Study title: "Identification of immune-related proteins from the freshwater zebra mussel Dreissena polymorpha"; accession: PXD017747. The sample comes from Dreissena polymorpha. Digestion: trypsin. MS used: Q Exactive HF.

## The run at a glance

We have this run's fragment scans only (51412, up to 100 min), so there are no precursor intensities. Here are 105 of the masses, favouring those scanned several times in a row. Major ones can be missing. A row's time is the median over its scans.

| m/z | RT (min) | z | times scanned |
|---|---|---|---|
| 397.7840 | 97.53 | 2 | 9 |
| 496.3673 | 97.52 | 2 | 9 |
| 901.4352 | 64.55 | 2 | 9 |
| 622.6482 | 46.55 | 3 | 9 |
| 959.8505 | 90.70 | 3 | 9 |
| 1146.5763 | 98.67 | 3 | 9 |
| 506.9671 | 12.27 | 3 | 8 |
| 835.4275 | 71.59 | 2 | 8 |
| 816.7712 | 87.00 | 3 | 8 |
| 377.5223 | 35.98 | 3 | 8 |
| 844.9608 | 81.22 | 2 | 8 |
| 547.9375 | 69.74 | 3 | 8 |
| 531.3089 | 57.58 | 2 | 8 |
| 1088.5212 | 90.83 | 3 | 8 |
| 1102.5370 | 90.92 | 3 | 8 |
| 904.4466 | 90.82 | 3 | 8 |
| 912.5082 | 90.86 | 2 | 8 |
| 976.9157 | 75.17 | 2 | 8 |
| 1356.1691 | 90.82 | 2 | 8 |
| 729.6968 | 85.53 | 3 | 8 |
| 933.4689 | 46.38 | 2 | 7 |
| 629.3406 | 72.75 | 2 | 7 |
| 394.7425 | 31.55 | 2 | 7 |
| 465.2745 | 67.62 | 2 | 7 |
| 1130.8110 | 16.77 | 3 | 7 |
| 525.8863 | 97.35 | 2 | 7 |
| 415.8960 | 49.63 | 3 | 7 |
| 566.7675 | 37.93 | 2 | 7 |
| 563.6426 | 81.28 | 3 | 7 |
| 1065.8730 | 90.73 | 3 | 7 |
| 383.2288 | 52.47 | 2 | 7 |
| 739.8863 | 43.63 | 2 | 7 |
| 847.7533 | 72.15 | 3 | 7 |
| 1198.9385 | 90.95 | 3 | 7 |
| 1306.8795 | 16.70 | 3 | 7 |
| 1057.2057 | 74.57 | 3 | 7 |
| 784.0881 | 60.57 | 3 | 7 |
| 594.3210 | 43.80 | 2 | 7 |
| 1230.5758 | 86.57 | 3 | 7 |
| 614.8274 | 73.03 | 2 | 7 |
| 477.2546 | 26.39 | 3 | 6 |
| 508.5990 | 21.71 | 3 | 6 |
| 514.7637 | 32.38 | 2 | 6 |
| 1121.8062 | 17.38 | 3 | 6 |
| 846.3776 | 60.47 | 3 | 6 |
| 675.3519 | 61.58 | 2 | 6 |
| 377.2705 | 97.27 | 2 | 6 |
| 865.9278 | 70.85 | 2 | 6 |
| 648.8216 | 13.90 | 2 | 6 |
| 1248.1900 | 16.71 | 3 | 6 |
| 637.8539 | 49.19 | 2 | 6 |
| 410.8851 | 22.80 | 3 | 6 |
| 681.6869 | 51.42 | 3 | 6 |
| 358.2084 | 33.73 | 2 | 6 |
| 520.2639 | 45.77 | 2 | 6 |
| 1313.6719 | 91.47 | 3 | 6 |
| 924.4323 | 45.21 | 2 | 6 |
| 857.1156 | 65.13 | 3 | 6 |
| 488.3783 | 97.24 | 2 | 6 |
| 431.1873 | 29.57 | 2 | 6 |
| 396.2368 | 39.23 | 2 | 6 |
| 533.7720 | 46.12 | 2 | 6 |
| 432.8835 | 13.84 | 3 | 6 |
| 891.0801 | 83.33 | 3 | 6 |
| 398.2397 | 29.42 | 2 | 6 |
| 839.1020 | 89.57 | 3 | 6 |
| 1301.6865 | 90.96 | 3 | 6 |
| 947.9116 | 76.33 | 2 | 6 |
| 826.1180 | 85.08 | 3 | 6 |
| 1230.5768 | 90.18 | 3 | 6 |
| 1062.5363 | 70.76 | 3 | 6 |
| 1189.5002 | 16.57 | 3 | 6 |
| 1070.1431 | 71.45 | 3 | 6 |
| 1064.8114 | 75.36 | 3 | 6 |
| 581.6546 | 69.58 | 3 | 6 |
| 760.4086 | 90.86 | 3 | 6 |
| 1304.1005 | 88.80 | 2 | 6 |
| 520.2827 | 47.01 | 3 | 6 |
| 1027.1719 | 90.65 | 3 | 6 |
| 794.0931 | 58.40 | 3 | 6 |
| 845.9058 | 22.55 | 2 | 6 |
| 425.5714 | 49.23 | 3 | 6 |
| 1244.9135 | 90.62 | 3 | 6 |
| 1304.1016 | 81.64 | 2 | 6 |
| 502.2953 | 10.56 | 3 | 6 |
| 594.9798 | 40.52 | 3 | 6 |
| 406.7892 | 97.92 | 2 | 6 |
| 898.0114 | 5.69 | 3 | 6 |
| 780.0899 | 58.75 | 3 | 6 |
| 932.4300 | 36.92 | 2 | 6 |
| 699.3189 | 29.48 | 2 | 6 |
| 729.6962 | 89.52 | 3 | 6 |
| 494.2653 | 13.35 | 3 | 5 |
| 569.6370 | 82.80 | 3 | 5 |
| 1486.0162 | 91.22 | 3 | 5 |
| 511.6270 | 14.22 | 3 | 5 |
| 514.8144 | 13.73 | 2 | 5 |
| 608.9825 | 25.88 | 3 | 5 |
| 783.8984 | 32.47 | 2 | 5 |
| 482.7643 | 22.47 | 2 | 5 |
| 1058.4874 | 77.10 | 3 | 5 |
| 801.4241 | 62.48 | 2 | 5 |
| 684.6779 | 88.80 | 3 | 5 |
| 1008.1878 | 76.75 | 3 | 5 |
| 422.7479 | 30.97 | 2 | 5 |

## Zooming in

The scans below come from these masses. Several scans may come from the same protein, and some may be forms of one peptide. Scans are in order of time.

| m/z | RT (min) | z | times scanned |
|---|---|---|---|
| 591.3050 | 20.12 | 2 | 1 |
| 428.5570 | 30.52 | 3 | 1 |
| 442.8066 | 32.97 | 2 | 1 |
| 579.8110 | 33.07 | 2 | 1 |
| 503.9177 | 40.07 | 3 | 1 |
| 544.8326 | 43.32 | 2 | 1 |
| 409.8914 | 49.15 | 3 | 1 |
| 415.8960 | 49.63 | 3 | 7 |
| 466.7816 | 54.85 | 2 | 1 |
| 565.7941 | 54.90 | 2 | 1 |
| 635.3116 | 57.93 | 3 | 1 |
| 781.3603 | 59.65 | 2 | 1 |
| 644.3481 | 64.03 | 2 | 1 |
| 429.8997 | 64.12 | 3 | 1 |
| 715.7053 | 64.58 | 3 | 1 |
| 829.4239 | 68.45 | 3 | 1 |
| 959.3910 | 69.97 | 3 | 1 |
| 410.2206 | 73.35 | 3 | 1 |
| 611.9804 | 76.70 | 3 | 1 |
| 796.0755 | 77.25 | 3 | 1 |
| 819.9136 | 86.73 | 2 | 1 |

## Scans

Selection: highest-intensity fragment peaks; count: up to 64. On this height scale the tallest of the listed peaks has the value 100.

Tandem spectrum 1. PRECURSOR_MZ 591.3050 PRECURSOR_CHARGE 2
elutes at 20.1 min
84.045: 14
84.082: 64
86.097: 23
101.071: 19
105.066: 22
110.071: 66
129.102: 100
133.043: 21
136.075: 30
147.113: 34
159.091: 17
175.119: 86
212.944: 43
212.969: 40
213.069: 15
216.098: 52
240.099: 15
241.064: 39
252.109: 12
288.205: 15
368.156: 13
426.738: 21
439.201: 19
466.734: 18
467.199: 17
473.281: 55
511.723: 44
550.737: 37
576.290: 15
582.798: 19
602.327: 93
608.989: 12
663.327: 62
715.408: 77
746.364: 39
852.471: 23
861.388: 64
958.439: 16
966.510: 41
Peak assignments:
84.045 immonium E-H2O
86.097 immonium L/I
101.071 immonium Q
110.071 immonium H
175.119 y1
216.098 b2
252.109 internal NH
426.738 y7(2+)
439.201 a4
467.199 b4
473.281 y4
582.798 prec-NH3(2+)
602.327 y5
715.408 y6
852.471 y7
966.510 y8
Putative peptide: SQNHIEGLQR - near certain

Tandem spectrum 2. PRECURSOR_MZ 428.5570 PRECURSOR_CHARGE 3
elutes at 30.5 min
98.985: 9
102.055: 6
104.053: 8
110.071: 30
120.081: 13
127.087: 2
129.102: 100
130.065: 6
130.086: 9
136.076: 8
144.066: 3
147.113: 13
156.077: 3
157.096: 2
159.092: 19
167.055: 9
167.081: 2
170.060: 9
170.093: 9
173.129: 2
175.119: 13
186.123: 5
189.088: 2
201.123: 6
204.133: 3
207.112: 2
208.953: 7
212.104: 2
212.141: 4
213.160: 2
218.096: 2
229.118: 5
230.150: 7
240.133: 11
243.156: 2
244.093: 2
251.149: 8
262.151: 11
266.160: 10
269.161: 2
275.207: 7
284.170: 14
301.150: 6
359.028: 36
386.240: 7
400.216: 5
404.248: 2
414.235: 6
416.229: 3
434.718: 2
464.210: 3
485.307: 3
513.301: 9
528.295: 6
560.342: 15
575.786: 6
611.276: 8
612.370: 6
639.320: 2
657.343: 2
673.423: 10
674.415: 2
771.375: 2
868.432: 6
Peak assignments:
102.055 immonium E
104.053 immonium M
110.071 immonium H
129.102 y1-H2O
130.086 y1-NH3
147.113 y1
159.092 immonium W
212.141 b2-H2O
230.150 b2
266.160 y2-H2O
284.170 y2
416.229 b3
434.718 y7(2+)
528.295 y4
639.320 y5-H2O
657.343 y5
771.375 y6
868.432 y7
Putative peptide: TKWPNEMIHK - near certain

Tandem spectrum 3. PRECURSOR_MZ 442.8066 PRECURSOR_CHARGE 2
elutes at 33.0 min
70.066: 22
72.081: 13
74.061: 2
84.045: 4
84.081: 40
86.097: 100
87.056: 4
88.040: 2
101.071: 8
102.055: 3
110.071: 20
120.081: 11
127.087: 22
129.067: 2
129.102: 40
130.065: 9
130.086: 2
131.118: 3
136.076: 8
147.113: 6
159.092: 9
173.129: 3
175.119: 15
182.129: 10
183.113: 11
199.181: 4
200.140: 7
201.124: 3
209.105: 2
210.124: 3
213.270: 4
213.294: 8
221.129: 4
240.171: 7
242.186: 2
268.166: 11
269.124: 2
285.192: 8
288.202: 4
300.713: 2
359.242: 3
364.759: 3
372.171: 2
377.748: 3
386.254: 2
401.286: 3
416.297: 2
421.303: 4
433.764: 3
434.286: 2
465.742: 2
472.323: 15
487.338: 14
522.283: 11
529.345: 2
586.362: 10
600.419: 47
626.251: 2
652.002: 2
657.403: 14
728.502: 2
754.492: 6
Peak assignments:
72.081 immonium V
84.081 immonium K-NH3
86.097 immonium L/I
175.119 y1
268.166 b3-NH3
285.192 b3
300.713 y5(2+)
359.242 y3
434.286 prec-NH3(2+)
487.338 y4
600.419 y5
Putative peptide: KGVIKIAR - toss-up

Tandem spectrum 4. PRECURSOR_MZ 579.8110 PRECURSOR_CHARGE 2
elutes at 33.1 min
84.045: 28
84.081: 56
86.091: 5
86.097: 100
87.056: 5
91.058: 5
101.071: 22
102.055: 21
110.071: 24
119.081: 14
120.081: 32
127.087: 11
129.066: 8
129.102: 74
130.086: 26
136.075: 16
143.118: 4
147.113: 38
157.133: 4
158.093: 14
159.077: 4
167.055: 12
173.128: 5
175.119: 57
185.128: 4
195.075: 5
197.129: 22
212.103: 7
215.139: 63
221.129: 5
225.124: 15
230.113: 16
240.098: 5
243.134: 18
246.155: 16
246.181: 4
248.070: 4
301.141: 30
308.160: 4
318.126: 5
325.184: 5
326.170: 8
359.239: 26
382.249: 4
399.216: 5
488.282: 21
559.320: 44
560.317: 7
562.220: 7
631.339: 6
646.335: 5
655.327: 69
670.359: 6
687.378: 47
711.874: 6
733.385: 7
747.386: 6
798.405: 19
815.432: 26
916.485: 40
Peak assignments:
84.045 immonium E-H2O
86.097 immonium L/I
101.071 immonium Q
102.055 a1
157.133 internal LA-CO
158.093 y1-NH3
175.119 y1
185.128 internal LA
212.103 internal TQ-H2O
215.139 a2
225.124 b2-H2O
230.113 internal TQ
243.134 b2
246.155 y2
326.170 b3-H2O
359.239 y3
399.216 y7-H2O(2+)
488.282 y4
559.320 y5
687.378 y6
798.405 y7-NH3
815.432 y7
916.485 y8
Putative peptide: ELTQQAELAR - near certain

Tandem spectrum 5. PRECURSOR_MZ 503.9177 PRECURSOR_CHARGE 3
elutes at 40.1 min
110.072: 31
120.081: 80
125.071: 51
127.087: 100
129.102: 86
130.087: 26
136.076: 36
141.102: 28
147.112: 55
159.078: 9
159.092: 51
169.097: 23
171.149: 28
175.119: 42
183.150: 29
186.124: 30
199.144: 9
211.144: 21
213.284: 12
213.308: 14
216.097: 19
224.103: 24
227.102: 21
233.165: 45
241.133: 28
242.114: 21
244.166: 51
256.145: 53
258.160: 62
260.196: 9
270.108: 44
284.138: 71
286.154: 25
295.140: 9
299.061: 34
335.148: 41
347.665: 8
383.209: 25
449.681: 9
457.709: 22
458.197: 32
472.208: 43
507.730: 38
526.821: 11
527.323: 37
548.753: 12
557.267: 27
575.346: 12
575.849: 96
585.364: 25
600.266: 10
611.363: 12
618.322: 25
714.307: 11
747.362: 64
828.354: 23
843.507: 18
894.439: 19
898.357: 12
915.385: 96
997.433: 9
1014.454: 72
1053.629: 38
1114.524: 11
Peak assignments:
110.072 immonium H
159.092 immonium W
175.119 y1
183.150 a2
211.144 b2
335.148 y2
383.209 internal PWV
449.681 y7-NH3(2+)
458.197 y7(2+)
472.208 y3
507.730 y8(2+)
548.753 y9-NH3(2+)
557.267 y9(2+)
600.266 y4
714.307 y5
828.354 y6
898.357 y7-NH3
915.385 y7
997.433 y8-NH3
1014.454 y8
Putative peptide: IPWVVSNNQHC(+57.02)R - near certain

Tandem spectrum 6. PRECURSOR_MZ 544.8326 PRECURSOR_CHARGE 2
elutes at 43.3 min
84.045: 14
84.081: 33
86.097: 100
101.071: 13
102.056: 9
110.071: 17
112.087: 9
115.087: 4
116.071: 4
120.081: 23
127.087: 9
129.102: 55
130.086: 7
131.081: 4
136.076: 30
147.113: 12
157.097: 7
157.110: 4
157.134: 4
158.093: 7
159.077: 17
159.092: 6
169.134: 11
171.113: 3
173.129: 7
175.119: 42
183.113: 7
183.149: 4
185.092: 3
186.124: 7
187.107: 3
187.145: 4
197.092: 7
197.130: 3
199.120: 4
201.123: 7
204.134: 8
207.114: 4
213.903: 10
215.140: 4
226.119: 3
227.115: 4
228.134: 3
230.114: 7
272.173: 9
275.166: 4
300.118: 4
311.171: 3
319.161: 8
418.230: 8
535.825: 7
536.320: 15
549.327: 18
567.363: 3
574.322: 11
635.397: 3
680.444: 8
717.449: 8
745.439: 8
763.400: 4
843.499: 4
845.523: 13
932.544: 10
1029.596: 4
Peak assignments:
86.097 immonium L/I
112.087 immonium R-NH3
136.076 immonium Y
157.110 y1-H2O
158.093 y1-NH3
175.119 y1
227.115 b2-NH3
535.825 prec-H2O(2+)
536.320 prec-NH3(2+)
567.363 b5
635.397 y5
680.444 b6
843.499 b7
845.523 y7
932.544 y8
Putative peptide: RSPLLIYAR - near certain

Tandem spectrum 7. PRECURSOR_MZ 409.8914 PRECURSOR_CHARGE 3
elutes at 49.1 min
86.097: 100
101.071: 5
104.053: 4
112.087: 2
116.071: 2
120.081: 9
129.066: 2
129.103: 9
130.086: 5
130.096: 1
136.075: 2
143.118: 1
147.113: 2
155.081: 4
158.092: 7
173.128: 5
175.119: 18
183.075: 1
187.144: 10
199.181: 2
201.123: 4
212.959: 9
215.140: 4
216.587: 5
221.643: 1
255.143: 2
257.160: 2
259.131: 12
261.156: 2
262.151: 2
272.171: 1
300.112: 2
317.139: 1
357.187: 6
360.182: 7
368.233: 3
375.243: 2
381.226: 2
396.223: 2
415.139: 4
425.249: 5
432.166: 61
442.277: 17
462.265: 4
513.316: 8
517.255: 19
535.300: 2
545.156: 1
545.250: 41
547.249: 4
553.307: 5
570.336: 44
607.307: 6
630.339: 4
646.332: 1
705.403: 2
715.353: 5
Peak assignments:
86.097 immonium L/I
101.071 internal GA-CO
112.087 immonium R-NH3
129.066 internal GA
155.081 internal T(-18.01)A
158.092 y1-NH3
175.119 y1
216.587 b3(2+)
221.643 y4(2+)
257.160 y5(2+)
300.112 b2-NH3
317.139 b2
415.139 b3-NH3
425.249 y4-NH3
432.166 b3
442.277 y4
513.316 y5
517.255 a4
545.250 b4
553.307 y6-NH3
570.336 y6
715.353 b6
Putative peptide: C(+57.02)RDIIGALT(-18.01)AR - very likely

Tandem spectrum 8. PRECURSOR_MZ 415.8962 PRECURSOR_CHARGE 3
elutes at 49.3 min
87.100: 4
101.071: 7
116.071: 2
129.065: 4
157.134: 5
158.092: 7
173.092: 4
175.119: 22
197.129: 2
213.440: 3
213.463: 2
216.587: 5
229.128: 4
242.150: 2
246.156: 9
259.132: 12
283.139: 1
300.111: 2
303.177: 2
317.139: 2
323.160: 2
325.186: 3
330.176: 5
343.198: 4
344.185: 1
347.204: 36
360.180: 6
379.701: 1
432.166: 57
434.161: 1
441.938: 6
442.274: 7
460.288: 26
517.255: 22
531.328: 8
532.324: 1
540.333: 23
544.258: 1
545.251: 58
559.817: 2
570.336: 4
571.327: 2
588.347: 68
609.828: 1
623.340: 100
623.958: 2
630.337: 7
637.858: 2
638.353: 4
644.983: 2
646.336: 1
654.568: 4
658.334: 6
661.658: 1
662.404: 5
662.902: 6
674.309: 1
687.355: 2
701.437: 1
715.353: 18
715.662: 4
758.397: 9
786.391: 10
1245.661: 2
Against scan 7, the neutral mass is about 18.01 Da heavier. Recurring here: that scan's b2, b3, b3(2+), b4, b6 and y1. Moved by the same mass: scan 7's y4 to 460.288, y5 to 531.328, y6 to 588.347.
Peak assignments:
101.071 internal GA-CO
129.065 internal GA
158.092 y1-NH3
173.092 internal TA
175.119 y1
216.587 b3(2+)
229.128 y2-NH3
242.150 internal IGA
246.156 y2
300.111 b2-NH3
317.139 b2
330.176 y3-NH3
343.198 internal GALT
347.204 y3
432.166 b3
442.274 y4-H2O
460.288 y4
517.255 a4
531.328 y5
545.251 b4
570.336 y6-H2O
588.347 y6
623.340 prec(2+)
630.337 a5
658.334 b5
701.437 y7
715.353 b6
758.397 a7
786.391 b7
Putative peptide: C(+57.02)RDIIGALTAR - near certain

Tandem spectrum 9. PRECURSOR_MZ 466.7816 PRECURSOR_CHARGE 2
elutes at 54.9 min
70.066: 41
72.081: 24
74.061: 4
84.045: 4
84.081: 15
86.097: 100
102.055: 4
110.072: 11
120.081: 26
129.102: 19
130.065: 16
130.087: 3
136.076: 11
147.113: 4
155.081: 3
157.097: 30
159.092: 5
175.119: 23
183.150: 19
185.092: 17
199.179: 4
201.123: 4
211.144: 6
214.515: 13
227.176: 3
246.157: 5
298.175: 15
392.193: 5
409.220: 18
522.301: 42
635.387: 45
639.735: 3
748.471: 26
Peak assignments:
70.066 immonium P
86.097 immonium L/I
136.076 immonium Y
157.097 a2
175.119 y1
183.150 internal PL-CO
185.092 b2
199.179 internal LL-CO
211.144 internal PL
227.176 internal LL
246.157 y2
298.175 b3
392.193 y3-NH3
409.220 y3
522.301 y4
635.387 y5
748.471 y6
Putative peptide: SPLLIYAR - near certain

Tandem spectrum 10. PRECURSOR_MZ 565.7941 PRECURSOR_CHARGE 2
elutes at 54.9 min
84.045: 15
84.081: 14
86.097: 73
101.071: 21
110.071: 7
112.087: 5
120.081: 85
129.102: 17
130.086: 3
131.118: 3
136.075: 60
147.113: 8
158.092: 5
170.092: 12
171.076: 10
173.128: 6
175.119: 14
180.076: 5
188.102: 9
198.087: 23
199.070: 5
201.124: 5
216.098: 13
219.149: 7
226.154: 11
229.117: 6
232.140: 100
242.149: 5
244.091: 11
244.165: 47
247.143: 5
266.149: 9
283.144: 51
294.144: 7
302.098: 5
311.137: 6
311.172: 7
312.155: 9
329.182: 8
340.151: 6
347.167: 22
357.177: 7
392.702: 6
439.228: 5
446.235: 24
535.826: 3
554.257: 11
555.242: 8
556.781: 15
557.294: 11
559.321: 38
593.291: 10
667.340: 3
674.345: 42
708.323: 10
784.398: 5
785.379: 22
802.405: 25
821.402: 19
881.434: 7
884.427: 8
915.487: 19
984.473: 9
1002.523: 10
Peak assignments:
84.045 immonium Q-NH3
86.097 immonium L/I
101.071 a1
112.087 immonium R-NH3
158.092 y1-NH3
173.128 internal SL-CO
175.119 y1
188.102 a2
198.087 b2-H2O
199.070 b2-NH3
201.124 internal SL
216.098 b2
229.117 internal DI
232.140 y2
242.149 internal LQ
244.091 internal QD
311.172 b3-H2O
312.155 b3-NH3
329.182 b3
347.167 y3
357.177 internal LQD
392.702 y7-H2O(2+)
439.228 b4-H2O
446.235 y4
554.257 b5-H2O
555.242 b5-NH3
559.321 y5
667.340 b6-H2O
674.345 y6
784.398 y7-H2O
785.379 y7-NH3
802.405 y7
881.434 b8-H2O
915.487 y8
1002.523 y9
Putative peptide: QSLQDIVDGR - near certain
Probably co-isolated: FYLDEGYPK (2+, m/z 566.27): y1 147.113, y2 244.165, b2 311.137, y5 593.291, y6 708.323, y7 821.402, y8 984.473

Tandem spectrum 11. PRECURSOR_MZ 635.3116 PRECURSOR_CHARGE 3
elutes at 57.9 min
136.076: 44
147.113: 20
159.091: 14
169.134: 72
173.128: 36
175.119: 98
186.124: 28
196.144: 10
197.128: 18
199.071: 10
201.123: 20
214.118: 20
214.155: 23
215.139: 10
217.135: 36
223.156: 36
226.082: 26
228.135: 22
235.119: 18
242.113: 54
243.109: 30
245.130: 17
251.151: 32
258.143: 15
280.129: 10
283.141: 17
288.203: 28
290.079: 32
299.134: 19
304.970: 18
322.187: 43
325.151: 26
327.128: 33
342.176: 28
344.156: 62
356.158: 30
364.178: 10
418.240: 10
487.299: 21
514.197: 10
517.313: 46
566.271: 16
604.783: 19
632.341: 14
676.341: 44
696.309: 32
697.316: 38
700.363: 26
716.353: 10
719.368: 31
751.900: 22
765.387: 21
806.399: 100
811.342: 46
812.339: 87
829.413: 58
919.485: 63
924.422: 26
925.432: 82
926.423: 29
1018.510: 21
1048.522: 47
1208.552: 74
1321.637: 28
Peak assignments:
175.119 y1
214.118 a2
242.113 b2
342.176 internal QNV
356.158 b3
418.240 y3
517.313 y4
604.783 y10(2+)
632.341 y5
716.353 y12-H2O(2+)
719.368 y6
806.399 y7
919.485 y8
1048.522 y9
1208.552 y10
1321.637 y11
Putative peptide: (+42.01)-AQNVQIC(+57.02)EISSDVKDR - near certain

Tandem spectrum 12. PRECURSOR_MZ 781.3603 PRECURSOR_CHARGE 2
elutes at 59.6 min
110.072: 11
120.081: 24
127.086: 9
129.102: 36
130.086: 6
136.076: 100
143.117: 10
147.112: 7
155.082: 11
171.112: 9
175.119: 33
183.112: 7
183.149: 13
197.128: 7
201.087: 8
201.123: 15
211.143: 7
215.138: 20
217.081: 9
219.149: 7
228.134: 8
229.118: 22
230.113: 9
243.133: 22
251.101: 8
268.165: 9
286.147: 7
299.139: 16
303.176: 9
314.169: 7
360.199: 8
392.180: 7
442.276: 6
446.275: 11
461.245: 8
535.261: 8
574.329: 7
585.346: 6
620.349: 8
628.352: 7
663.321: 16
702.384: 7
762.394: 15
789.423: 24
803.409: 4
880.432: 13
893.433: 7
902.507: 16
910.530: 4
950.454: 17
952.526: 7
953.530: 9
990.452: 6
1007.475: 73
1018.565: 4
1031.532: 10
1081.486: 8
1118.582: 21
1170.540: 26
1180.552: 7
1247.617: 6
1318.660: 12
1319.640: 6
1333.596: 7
Peak assignments:
136.076 immonium Y
175.119 y1
201.123 a2
228.134 internal VQ
229.118 b2
230.113 internal QT
286.147 y2-NH3
303.176 y2
392.180 b3
535.261 y4
663.321 y5
762.394 y6
893.433 y7
950.454 y8
990.452 y9-NH3
1007.475 y9
1170.540 y10
1333.596 y11
Putative peptide: IDYYGGMVQTMQR - near certain

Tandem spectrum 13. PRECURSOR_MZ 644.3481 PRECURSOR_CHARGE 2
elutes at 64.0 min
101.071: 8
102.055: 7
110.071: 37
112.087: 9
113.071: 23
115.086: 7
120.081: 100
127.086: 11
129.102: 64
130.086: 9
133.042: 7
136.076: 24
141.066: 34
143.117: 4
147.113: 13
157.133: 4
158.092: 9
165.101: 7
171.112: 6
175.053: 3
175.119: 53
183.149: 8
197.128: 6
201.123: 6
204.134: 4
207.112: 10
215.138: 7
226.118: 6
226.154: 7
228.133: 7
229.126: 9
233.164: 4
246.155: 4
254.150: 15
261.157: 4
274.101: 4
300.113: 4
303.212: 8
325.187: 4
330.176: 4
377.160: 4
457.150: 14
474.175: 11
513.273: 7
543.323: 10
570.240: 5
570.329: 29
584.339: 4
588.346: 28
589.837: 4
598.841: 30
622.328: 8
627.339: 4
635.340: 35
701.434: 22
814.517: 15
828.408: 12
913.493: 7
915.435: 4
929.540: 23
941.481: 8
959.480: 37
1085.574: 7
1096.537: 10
Against scan 8, this peptide measures about 42.01 Da heavier. Shared peaks include that scan's y1, y2, y6 and y7. Shifted by that mass: that scan's b3 to 474.175, b7 to 828.408.
Peak assignments:
112.087 immonium R-NH3
133.042 immonium C(cam)
158.092 y1-NH3
175.053 a1
175.119 y1
229.126 y2-NH3
246.155 y2
330.176 y3-NH3
457.150 b3-NH3
474.175 b3
543.323 y10(2+)
570.240 b4-NH3
570.329 y6-H2O
588.346 y6
635.340 prec-H2O(2+)
701.434 y7
814.517 y8
828.408 b7
913.493 a8
929.540 y9
941.481 b8
1096.537 b10-NH3
Putative peptide: (+42.01)-C(+57.02)RDIIGALTAR - very likely

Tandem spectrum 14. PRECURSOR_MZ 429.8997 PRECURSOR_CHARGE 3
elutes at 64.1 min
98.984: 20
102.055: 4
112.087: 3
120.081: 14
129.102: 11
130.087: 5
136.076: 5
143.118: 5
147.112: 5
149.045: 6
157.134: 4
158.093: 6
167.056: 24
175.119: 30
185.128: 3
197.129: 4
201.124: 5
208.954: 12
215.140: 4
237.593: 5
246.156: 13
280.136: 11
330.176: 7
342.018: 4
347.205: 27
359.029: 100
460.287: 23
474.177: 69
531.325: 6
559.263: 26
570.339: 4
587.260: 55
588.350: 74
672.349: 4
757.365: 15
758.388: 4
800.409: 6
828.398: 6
Same neutral mass as scan 13, at another charge and at about the same time. The peaks in common include that scan's b3, b7, y1, y2 and y6.
Peak assignments:
112.087 immonium R-NH3
157.134 internal AL-CO
158.093 y1-NH3
175.119 y1
185.128 internal AL
197.129 internal LT-H2O
215.140 internal LT
237.593 b3(2+)
246.156 y2
330.176 y3-NH3
347.205 y3
460.287 y4
474.177 b3
531.325 y5
559.263 a4
570.339 y6-H2O
587.260 b4
588.350 y6
757.365 b6
800.409 a7
828.398 b7
Putative peptide: (+42.01)-C(+57.02)RDIIGALTAR - very likely

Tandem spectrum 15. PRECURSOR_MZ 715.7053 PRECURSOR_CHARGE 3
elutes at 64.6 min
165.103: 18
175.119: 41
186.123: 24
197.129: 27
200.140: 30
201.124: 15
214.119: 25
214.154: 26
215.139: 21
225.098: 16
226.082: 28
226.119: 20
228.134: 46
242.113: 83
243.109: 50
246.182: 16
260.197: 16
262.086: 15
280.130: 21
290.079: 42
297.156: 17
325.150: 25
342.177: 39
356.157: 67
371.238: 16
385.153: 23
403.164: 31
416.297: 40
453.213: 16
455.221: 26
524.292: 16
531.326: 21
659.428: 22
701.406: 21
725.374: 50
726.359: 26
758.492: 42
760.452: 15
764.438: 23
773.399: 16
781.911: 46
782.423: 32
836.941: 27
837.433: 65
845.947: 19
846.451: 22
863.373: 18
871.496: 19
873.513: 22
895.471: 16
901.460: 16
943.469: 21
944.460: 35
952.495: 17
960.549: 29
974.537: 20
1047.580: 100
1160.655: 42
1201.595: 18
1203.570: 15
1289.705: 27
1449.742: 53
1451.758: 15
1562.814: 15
Relative to scan 11, this peptide measures about 241.18 Da heavier. The peaks in common include scan 11's b2 and b3. Shifted by that mass: that scan's y1 to 416.297 (y3 here), y3 to 659.428 (y5 here), y4 to 758.492 (y6 here), y5 to 873.513 (y7 here), y6 to 960.549 (y8 here).
Peak assignments:
200.140 y3-NH3(2+)
201.124 internal IS
214.119 a2
228.134 internal VQ
242.113 b2
243.109 internal QN
260.197 y2
262.086 internal C(+57.02)E-CO
290.079 internal C(+57.02)E
342.177 internal QNV
356.157 b3
371.238 y6-NH3(2+)
385.153 internal IC(+57.02)E-H2O
403.164 internal IC(+57.02)E
416.297 y3
455.221 b4
524.292 y9(2+)
531.326 y4
659.428 y5
725.374 y12(2+)
758.492 y6
773.399 y13-NH3(2+)
781.911 y13(2+)
836.941 y14-H2O(2+)
837.433 y14-NH3(2+)
845.947 y14(2+)
846.451 y14(2+)+i
873.513 y7
895.471 y15(2+)
943.469 b16(2+)
952.495 y16(2+)
960.549 y8
1047.580 y9
1160.655 y10
1289.705 y11
1449.742 y12
1562.814 y13
Putative peptide: (+42.01)-AQNVQIC(+57.02)EISSDVKDRLK - near certain

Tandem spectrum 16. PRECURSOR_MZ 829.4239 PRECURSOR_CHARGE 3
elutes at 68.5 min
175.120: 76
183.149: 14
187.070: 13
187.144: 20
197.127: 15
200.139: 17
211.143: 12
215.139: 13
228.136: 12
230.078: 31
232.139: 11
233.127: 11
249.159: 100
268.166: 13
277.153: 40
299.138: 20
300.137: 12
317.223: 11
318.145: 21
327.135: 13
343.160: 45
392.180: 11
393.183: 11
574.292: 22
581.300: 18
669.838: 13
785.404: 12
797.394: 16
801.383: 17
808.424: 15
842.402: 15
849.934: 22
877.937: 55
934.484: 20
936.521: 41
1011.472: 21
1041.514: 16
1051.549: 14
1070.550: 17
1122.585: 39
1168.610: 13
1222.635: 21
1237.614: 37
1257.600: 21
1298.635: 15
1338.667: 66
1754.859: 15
Peak assignments:
175.120 y1
187.070 internal DA
200.139 internal NL-CO
228.136 internal NL
230.078 internal DN
249.159 a2
268.166 internal IGP
277.153 b2
318.145 internal GPY
343.160 internal LDN
392.180 b3
581.300 y4
669.838 y11(2+)
808.424 y6
877.937 y15(2+)
934.484 y16(2+)
936.521 y7
1051.549 y8
1122.585 y9
1237.614 y10
1338.667 y11
1754.859 y15
Putative peptide: YLDNLIGPYVTDADKQVYKDR - near certain

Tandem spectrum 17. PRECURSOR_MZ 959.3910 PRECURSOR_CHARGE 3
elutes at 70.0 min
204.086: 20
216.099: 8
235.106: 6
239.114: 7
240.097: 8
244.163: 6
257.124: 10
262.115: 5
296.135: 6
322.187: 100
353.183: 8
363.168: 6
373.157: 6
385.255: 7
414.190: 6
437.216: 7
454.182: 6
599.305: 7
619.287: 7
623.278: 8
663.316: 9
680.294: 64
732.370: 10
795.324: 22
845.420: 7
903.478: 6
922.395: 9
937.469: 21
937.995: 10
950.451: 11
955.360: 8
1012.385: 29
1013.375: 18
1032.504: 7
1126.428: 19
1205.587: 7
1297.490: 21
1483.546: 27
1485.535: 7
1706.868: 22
Peak assignments:
216.099 internal SQ
235.106 b2
257.124 internal QQ
322.187 y2
363.168 b3
437.216 y3
619.287 b5
623.278 y5
680.294 y6
732.370 b6
795.324 y7
955.360 y8
1012.385 y9
1126.428 y10
1297.490 y12
1483.546 y14
Putative peptide: FSQQQLIDC(+57.02)SWGEGNNGC(+57.02)DGGEDFR - near certain

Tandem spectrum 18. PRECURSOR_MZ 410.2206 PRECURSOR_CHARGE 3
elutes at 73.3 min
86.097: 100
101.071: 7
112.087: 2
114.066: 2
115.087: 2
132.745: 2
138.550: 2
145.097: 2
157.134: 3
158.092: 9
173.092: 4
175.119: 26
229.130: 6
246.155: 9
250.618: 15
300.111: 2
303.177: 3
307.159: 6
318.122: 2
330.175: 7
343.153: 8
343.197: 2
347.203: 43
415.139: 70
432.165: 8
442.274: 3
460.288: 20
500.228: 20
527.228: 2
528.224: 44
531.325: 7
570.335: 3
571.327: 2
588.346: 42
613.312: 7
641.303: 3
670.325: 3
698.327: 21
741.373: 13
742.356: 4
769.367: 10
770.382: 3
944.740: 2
Relative to scan 8, this peptide measures about 17.03 Da lighter. The peaks in common include that scan's y1, y2, y3, y4, y5 and y6. Moved by the same mass: scan 8's b2 to 300.111, b3 to 415.139, b4 to 528.224, b5 to 641.303, b6 to 698.327.
Peak assignments:
86.097 immonium L/I
112.087 immonium R-NH3
145.097 internal TA-CO
158.092 y1-NH3
173.092 internal TA
175.119 y1
229.130 y2-NH3
246.155 y2
300.111 b2
330.175 y3-NH3
343.197 internal GALT
347.203 y3
415.139 b3
442.274 y4-H2O
460.288 y4
500.228 a4
528.224 b4
531.325 y5
570.335 y6-H2O
588.346 y6
613.312 a5
641.303 b5
698.327 b6
741.373 a7
769.367 b7
Putative peptide: C(+39.99)RDIIGALTAR - likely

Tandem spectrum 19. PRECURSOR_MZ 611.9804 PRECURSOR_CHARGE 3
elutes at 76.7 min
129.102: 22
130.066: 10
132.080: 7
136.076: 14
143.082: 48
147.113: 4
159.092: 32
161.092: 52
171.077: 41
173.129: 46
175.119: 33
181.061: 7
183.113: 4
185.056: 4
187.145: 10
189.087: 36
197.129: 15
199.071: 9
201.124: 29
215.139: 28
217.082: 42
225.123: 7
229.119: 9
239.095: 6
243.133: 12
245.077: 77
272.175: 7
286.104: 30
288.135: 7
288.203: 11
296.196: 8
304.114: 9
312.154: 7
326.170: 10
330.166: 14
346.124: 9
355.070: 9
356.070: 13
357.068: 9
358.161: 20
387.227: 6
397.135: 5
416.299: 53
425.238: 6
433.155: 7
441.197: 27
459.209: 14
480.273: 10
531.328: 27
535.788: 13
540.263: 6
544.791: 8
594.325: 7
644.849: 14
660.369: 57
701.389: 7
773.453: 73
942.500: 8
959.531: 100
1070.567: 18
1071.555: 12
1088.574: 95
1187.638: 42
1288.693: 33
Peak assignments:
159.092 immonium W
161.092 a2
171.077 b2-H2O
173.129 internal TV-CO
175.119 y1
183.113 internal TV-H2O
187.145 internal LT-CO
189.087 b2
197.129 internal LT-H2O
199.071 internal TD-H2O
201.124 internal TV
215.139 internal LT
217.082 internal TD
225.123 internal EL-H2O
229.119 internal VE
243.133 internal EL
245.077 internal DE
286.104 b3-H2O
288.203 y2
304.114 b3
312.154 internal TVE-H2O
330.166 internal TVE
346.124 internal TDE
358.161 internal DEL
387.227 y6(2+)
416.299 y3
433.155 b4
459.209 internal TDEL
480.273 y7(2+)
531.328 y4
535.788 y8-H2O(2+)
544.791 y8(2+)
594.325 y9(2+)
644.849 y10(2+)
660.369 y5
701.389 y11(2+)
773.453 y6
942.500 y7-NH3
959.531 y7
1070.567 y8-H2O
1071.555 y8-NH3
1088.574 y8
1187.638 y9
1288.693 y10
Putative peptide: STDELTVEWLEDKLR - near certain

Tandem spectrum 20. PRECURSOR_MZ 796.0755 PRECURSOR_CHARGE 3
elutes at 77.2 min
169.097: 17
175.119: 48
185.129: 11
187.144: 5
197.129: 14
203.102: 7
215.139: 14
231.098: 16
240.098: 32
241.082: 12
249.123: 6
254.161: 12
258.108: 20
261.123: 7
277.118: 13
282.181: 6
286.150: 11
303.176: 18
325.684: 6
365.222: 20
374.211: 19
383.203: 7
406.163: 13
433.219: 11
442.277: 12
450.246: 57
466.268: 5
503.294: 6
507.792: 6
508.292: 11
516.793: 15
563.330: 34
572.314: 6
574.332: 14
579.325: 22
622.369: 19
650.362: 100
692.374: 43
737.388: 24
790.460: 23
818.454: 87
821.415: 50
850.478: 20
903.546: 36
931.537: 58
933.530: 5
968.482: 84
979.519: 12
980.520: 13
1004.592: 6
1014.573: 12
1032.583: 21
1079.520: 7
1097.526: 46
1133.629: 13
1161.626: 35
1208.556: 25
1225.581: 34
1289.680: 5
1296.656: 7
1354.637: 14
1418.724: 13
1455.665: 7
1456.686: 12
Peak assignments:
169.097 internal AP
175.119 y1
185.129 internal AL
187.144 internal LT-CO
197.129 internal PV
203.102 internal TE-CO
215.139 internal LT
231.098 internal TE
240.098 internal EQ-H2O
249.123 internal EF-CO
254.161 b2
258.108 internal EQ
277.118 internal EF
282.181 internal PAL
286.150 y2-NH3
303.176 y2
325.684 b6(2+)
374.211 b7(2+)
383.203 b3
406.163 internal EFE
433.219 y3-NH3
450.246 y3
466.268 b9(2+)
507.792 b10-H2O(2+)
516.793 b10(2+)
563.330 y4
572.314 b11-H2O(2+)
579.325 b5
622.369 a6
650.362 b6
692.374 y5
790.460 a8
818.454 b8
821.415 y6
903.546 a9
931.537 b9
968.482 y7
1004.592 a10
1014.573 b10-H2O
1032.583 b10
1079.520 y8-H2O
1097.526 y8
1133.629 a11
1161.626 b11
1208.556 y9-NH3
1225.581 y9
1289.680 b12
1354.637 y10
1418.724 b13
1455.665 y11
Putative peptide: RPEPVAPALTEQEFEEIFQR - near certain

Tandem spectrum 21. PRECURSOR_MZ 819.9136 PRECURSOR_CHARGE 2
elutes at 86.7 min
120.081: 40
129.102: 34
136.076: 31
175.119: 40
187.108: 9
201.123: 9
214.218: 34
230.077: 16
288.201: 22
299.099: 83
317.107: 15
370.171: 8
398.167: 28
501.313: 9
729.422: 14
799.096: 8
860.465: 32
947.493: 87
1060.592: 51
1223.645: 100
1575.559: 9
Peak assignments:
136.076 immonium Y
175.119 y1
187.108 internal SV
201.123 internal LS
230.077 b2
288.201 y2
299.099 b3-H2O
317.107 b3
398.167 b4-H2O
501.313 y4
729.422 y6
860.465 y7
947.493 y8
1060.592 y9
1223.645 y10
Putative peptide: DNSVYLSMVENVLR - near certain

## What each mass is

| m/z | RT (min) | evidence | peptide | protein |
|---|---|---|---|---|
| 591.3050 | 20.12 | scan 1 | SQNHIEGLQR | Phosphatidylinositol-3-phosphatase SAC1 (A0A9D4DXT4) |
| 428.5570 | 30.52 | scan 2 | TKWPNEMIHK | Uncharacterized protein (A0A9D4R9R3) |
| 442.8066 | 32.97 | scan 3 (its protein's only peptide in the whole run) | KGVIKIAR (only a guess) | Uncharacterized protein (A0A9D4R6V1), if the peptide is right (rests on one peptide) |
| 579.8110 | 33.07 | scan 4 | ELTQQAELAR | Phosphatidylinositol-3-phosphatase SAC1 (A0A9D4DXT4) |
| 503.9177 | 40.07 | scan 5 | IPWVVSNNQHC(+57.02)R | Uncharacterized protein (A0A9D4RP99) |
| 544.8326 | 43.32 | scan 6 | RSPLLIYAR | Uncharacterized protein (A0A9D4RP99) |
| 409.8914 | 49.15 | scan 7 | C(+57.02)RDIIGALT(-18.01)AR | Uncharacterized protein (A0A9D4RP99) |
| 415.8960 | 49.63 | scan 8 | C(+57.02)RDIIGALTAR | Uncharacterized protein (A0A9D4RP99) |
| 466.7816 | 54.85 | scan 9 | SPLLIYAR | Uncharacterized protein (A0A9D4RP99) |
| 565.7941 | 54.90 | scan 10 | QSLQDIVDGR | Counting factor associated protein D (A0A9D4JHU1) |
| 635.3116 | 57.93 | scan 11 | (+42.01)-AQNVQIC(+57.02)EISSDVKDR | ADF-H domain-containing protein (A0A9D4L6Z7) |
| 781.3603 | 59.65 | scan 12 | IDYYGGMVQTMQR | Counting factor associated protein D (A0A9D4JHU1) |
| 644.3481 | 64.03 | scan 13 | (+42.01)-C(+57.02)RDIIGALTAR | Uncharacterized protein (A0A9D4RP99) |
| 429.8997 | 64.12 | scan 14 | (+42.01)-C(+57.02)RDIIGALTAR | Uncharacterized protein (A0A9D4RP99) |
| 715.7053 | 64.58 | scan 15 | (+42.01)-AQNVQIC(+57.02)EISSDVKDRLK | ADF-H domain-containing protein (A0A9D4L6Z7) |
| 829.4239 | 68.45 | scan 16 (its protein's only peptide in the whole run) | YLDNLIGPYVTDADKQVYKDR | Peptidase S9 prolyl oligopeptidase catalytic domain-containing protein (A0A9D4R4M7) (rests on one peptide) |
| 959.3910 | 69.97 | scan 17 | FSQQQLIDC(+57.02)SWGEGNNGC(+57.02)DGGEDFR | Counting factor associated protein D (A0A9D4JHU1) |
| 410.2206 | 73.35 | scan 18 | C(+39.99)RDIIGALTAR (uncertain) | Uncharacterized protein (A0A9D4RP99), if the peptide is right |
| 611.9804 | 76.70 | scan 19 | STDELTVEWLEDKLR | ADF-H domain-containing protein (A0A9D4L6Z7) |
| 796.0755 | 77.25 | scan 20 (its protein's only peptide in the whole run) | RPEPVAPALTEQEFEEIFQR | Cleavage and polyadenylation specificity factor subunit 6 (A0A9D4N3H5) (rests on one peptide) |
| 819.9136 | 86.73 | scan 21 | DNSVYLSMVENVLR | Phosphatidylinositol-3-phosphatase SAC1 (A0A9D4DXT4) |

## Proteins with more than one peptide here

- Scans 1, 4 and 21: 3 peptides of Phosphatidylinositol-3-phosphatase SAC1 (DPMN_170007, A0A9D4DXT4). These scans cover residues 113-126, 174-183 and 279-288 of its 589 residues.
- Scans 5, 6, 7, 8, 9, 13 and 14: 4 peptides of Uncharacterized protein (DPMN_039097, A0A9D4RP99). These scans cover residues 48-56 and 83-103 of its 128 residues. Scan 18 may belong here too.
- Scans 10, 12 and 17: 3 peptides of Counting factor associated protein D (DPMN_137614, A0A9D4JHU1). These scans cover residues 71-83, 135-144 and 381-405 of its 553 residues.
- Scans 11, 15 and 19: 3 peptides of ADF-H domain-containing protein (DPMN_095697, A0A9D4L6Z7). These scans cover residues 2-19 and 125-139 of its 142 residues.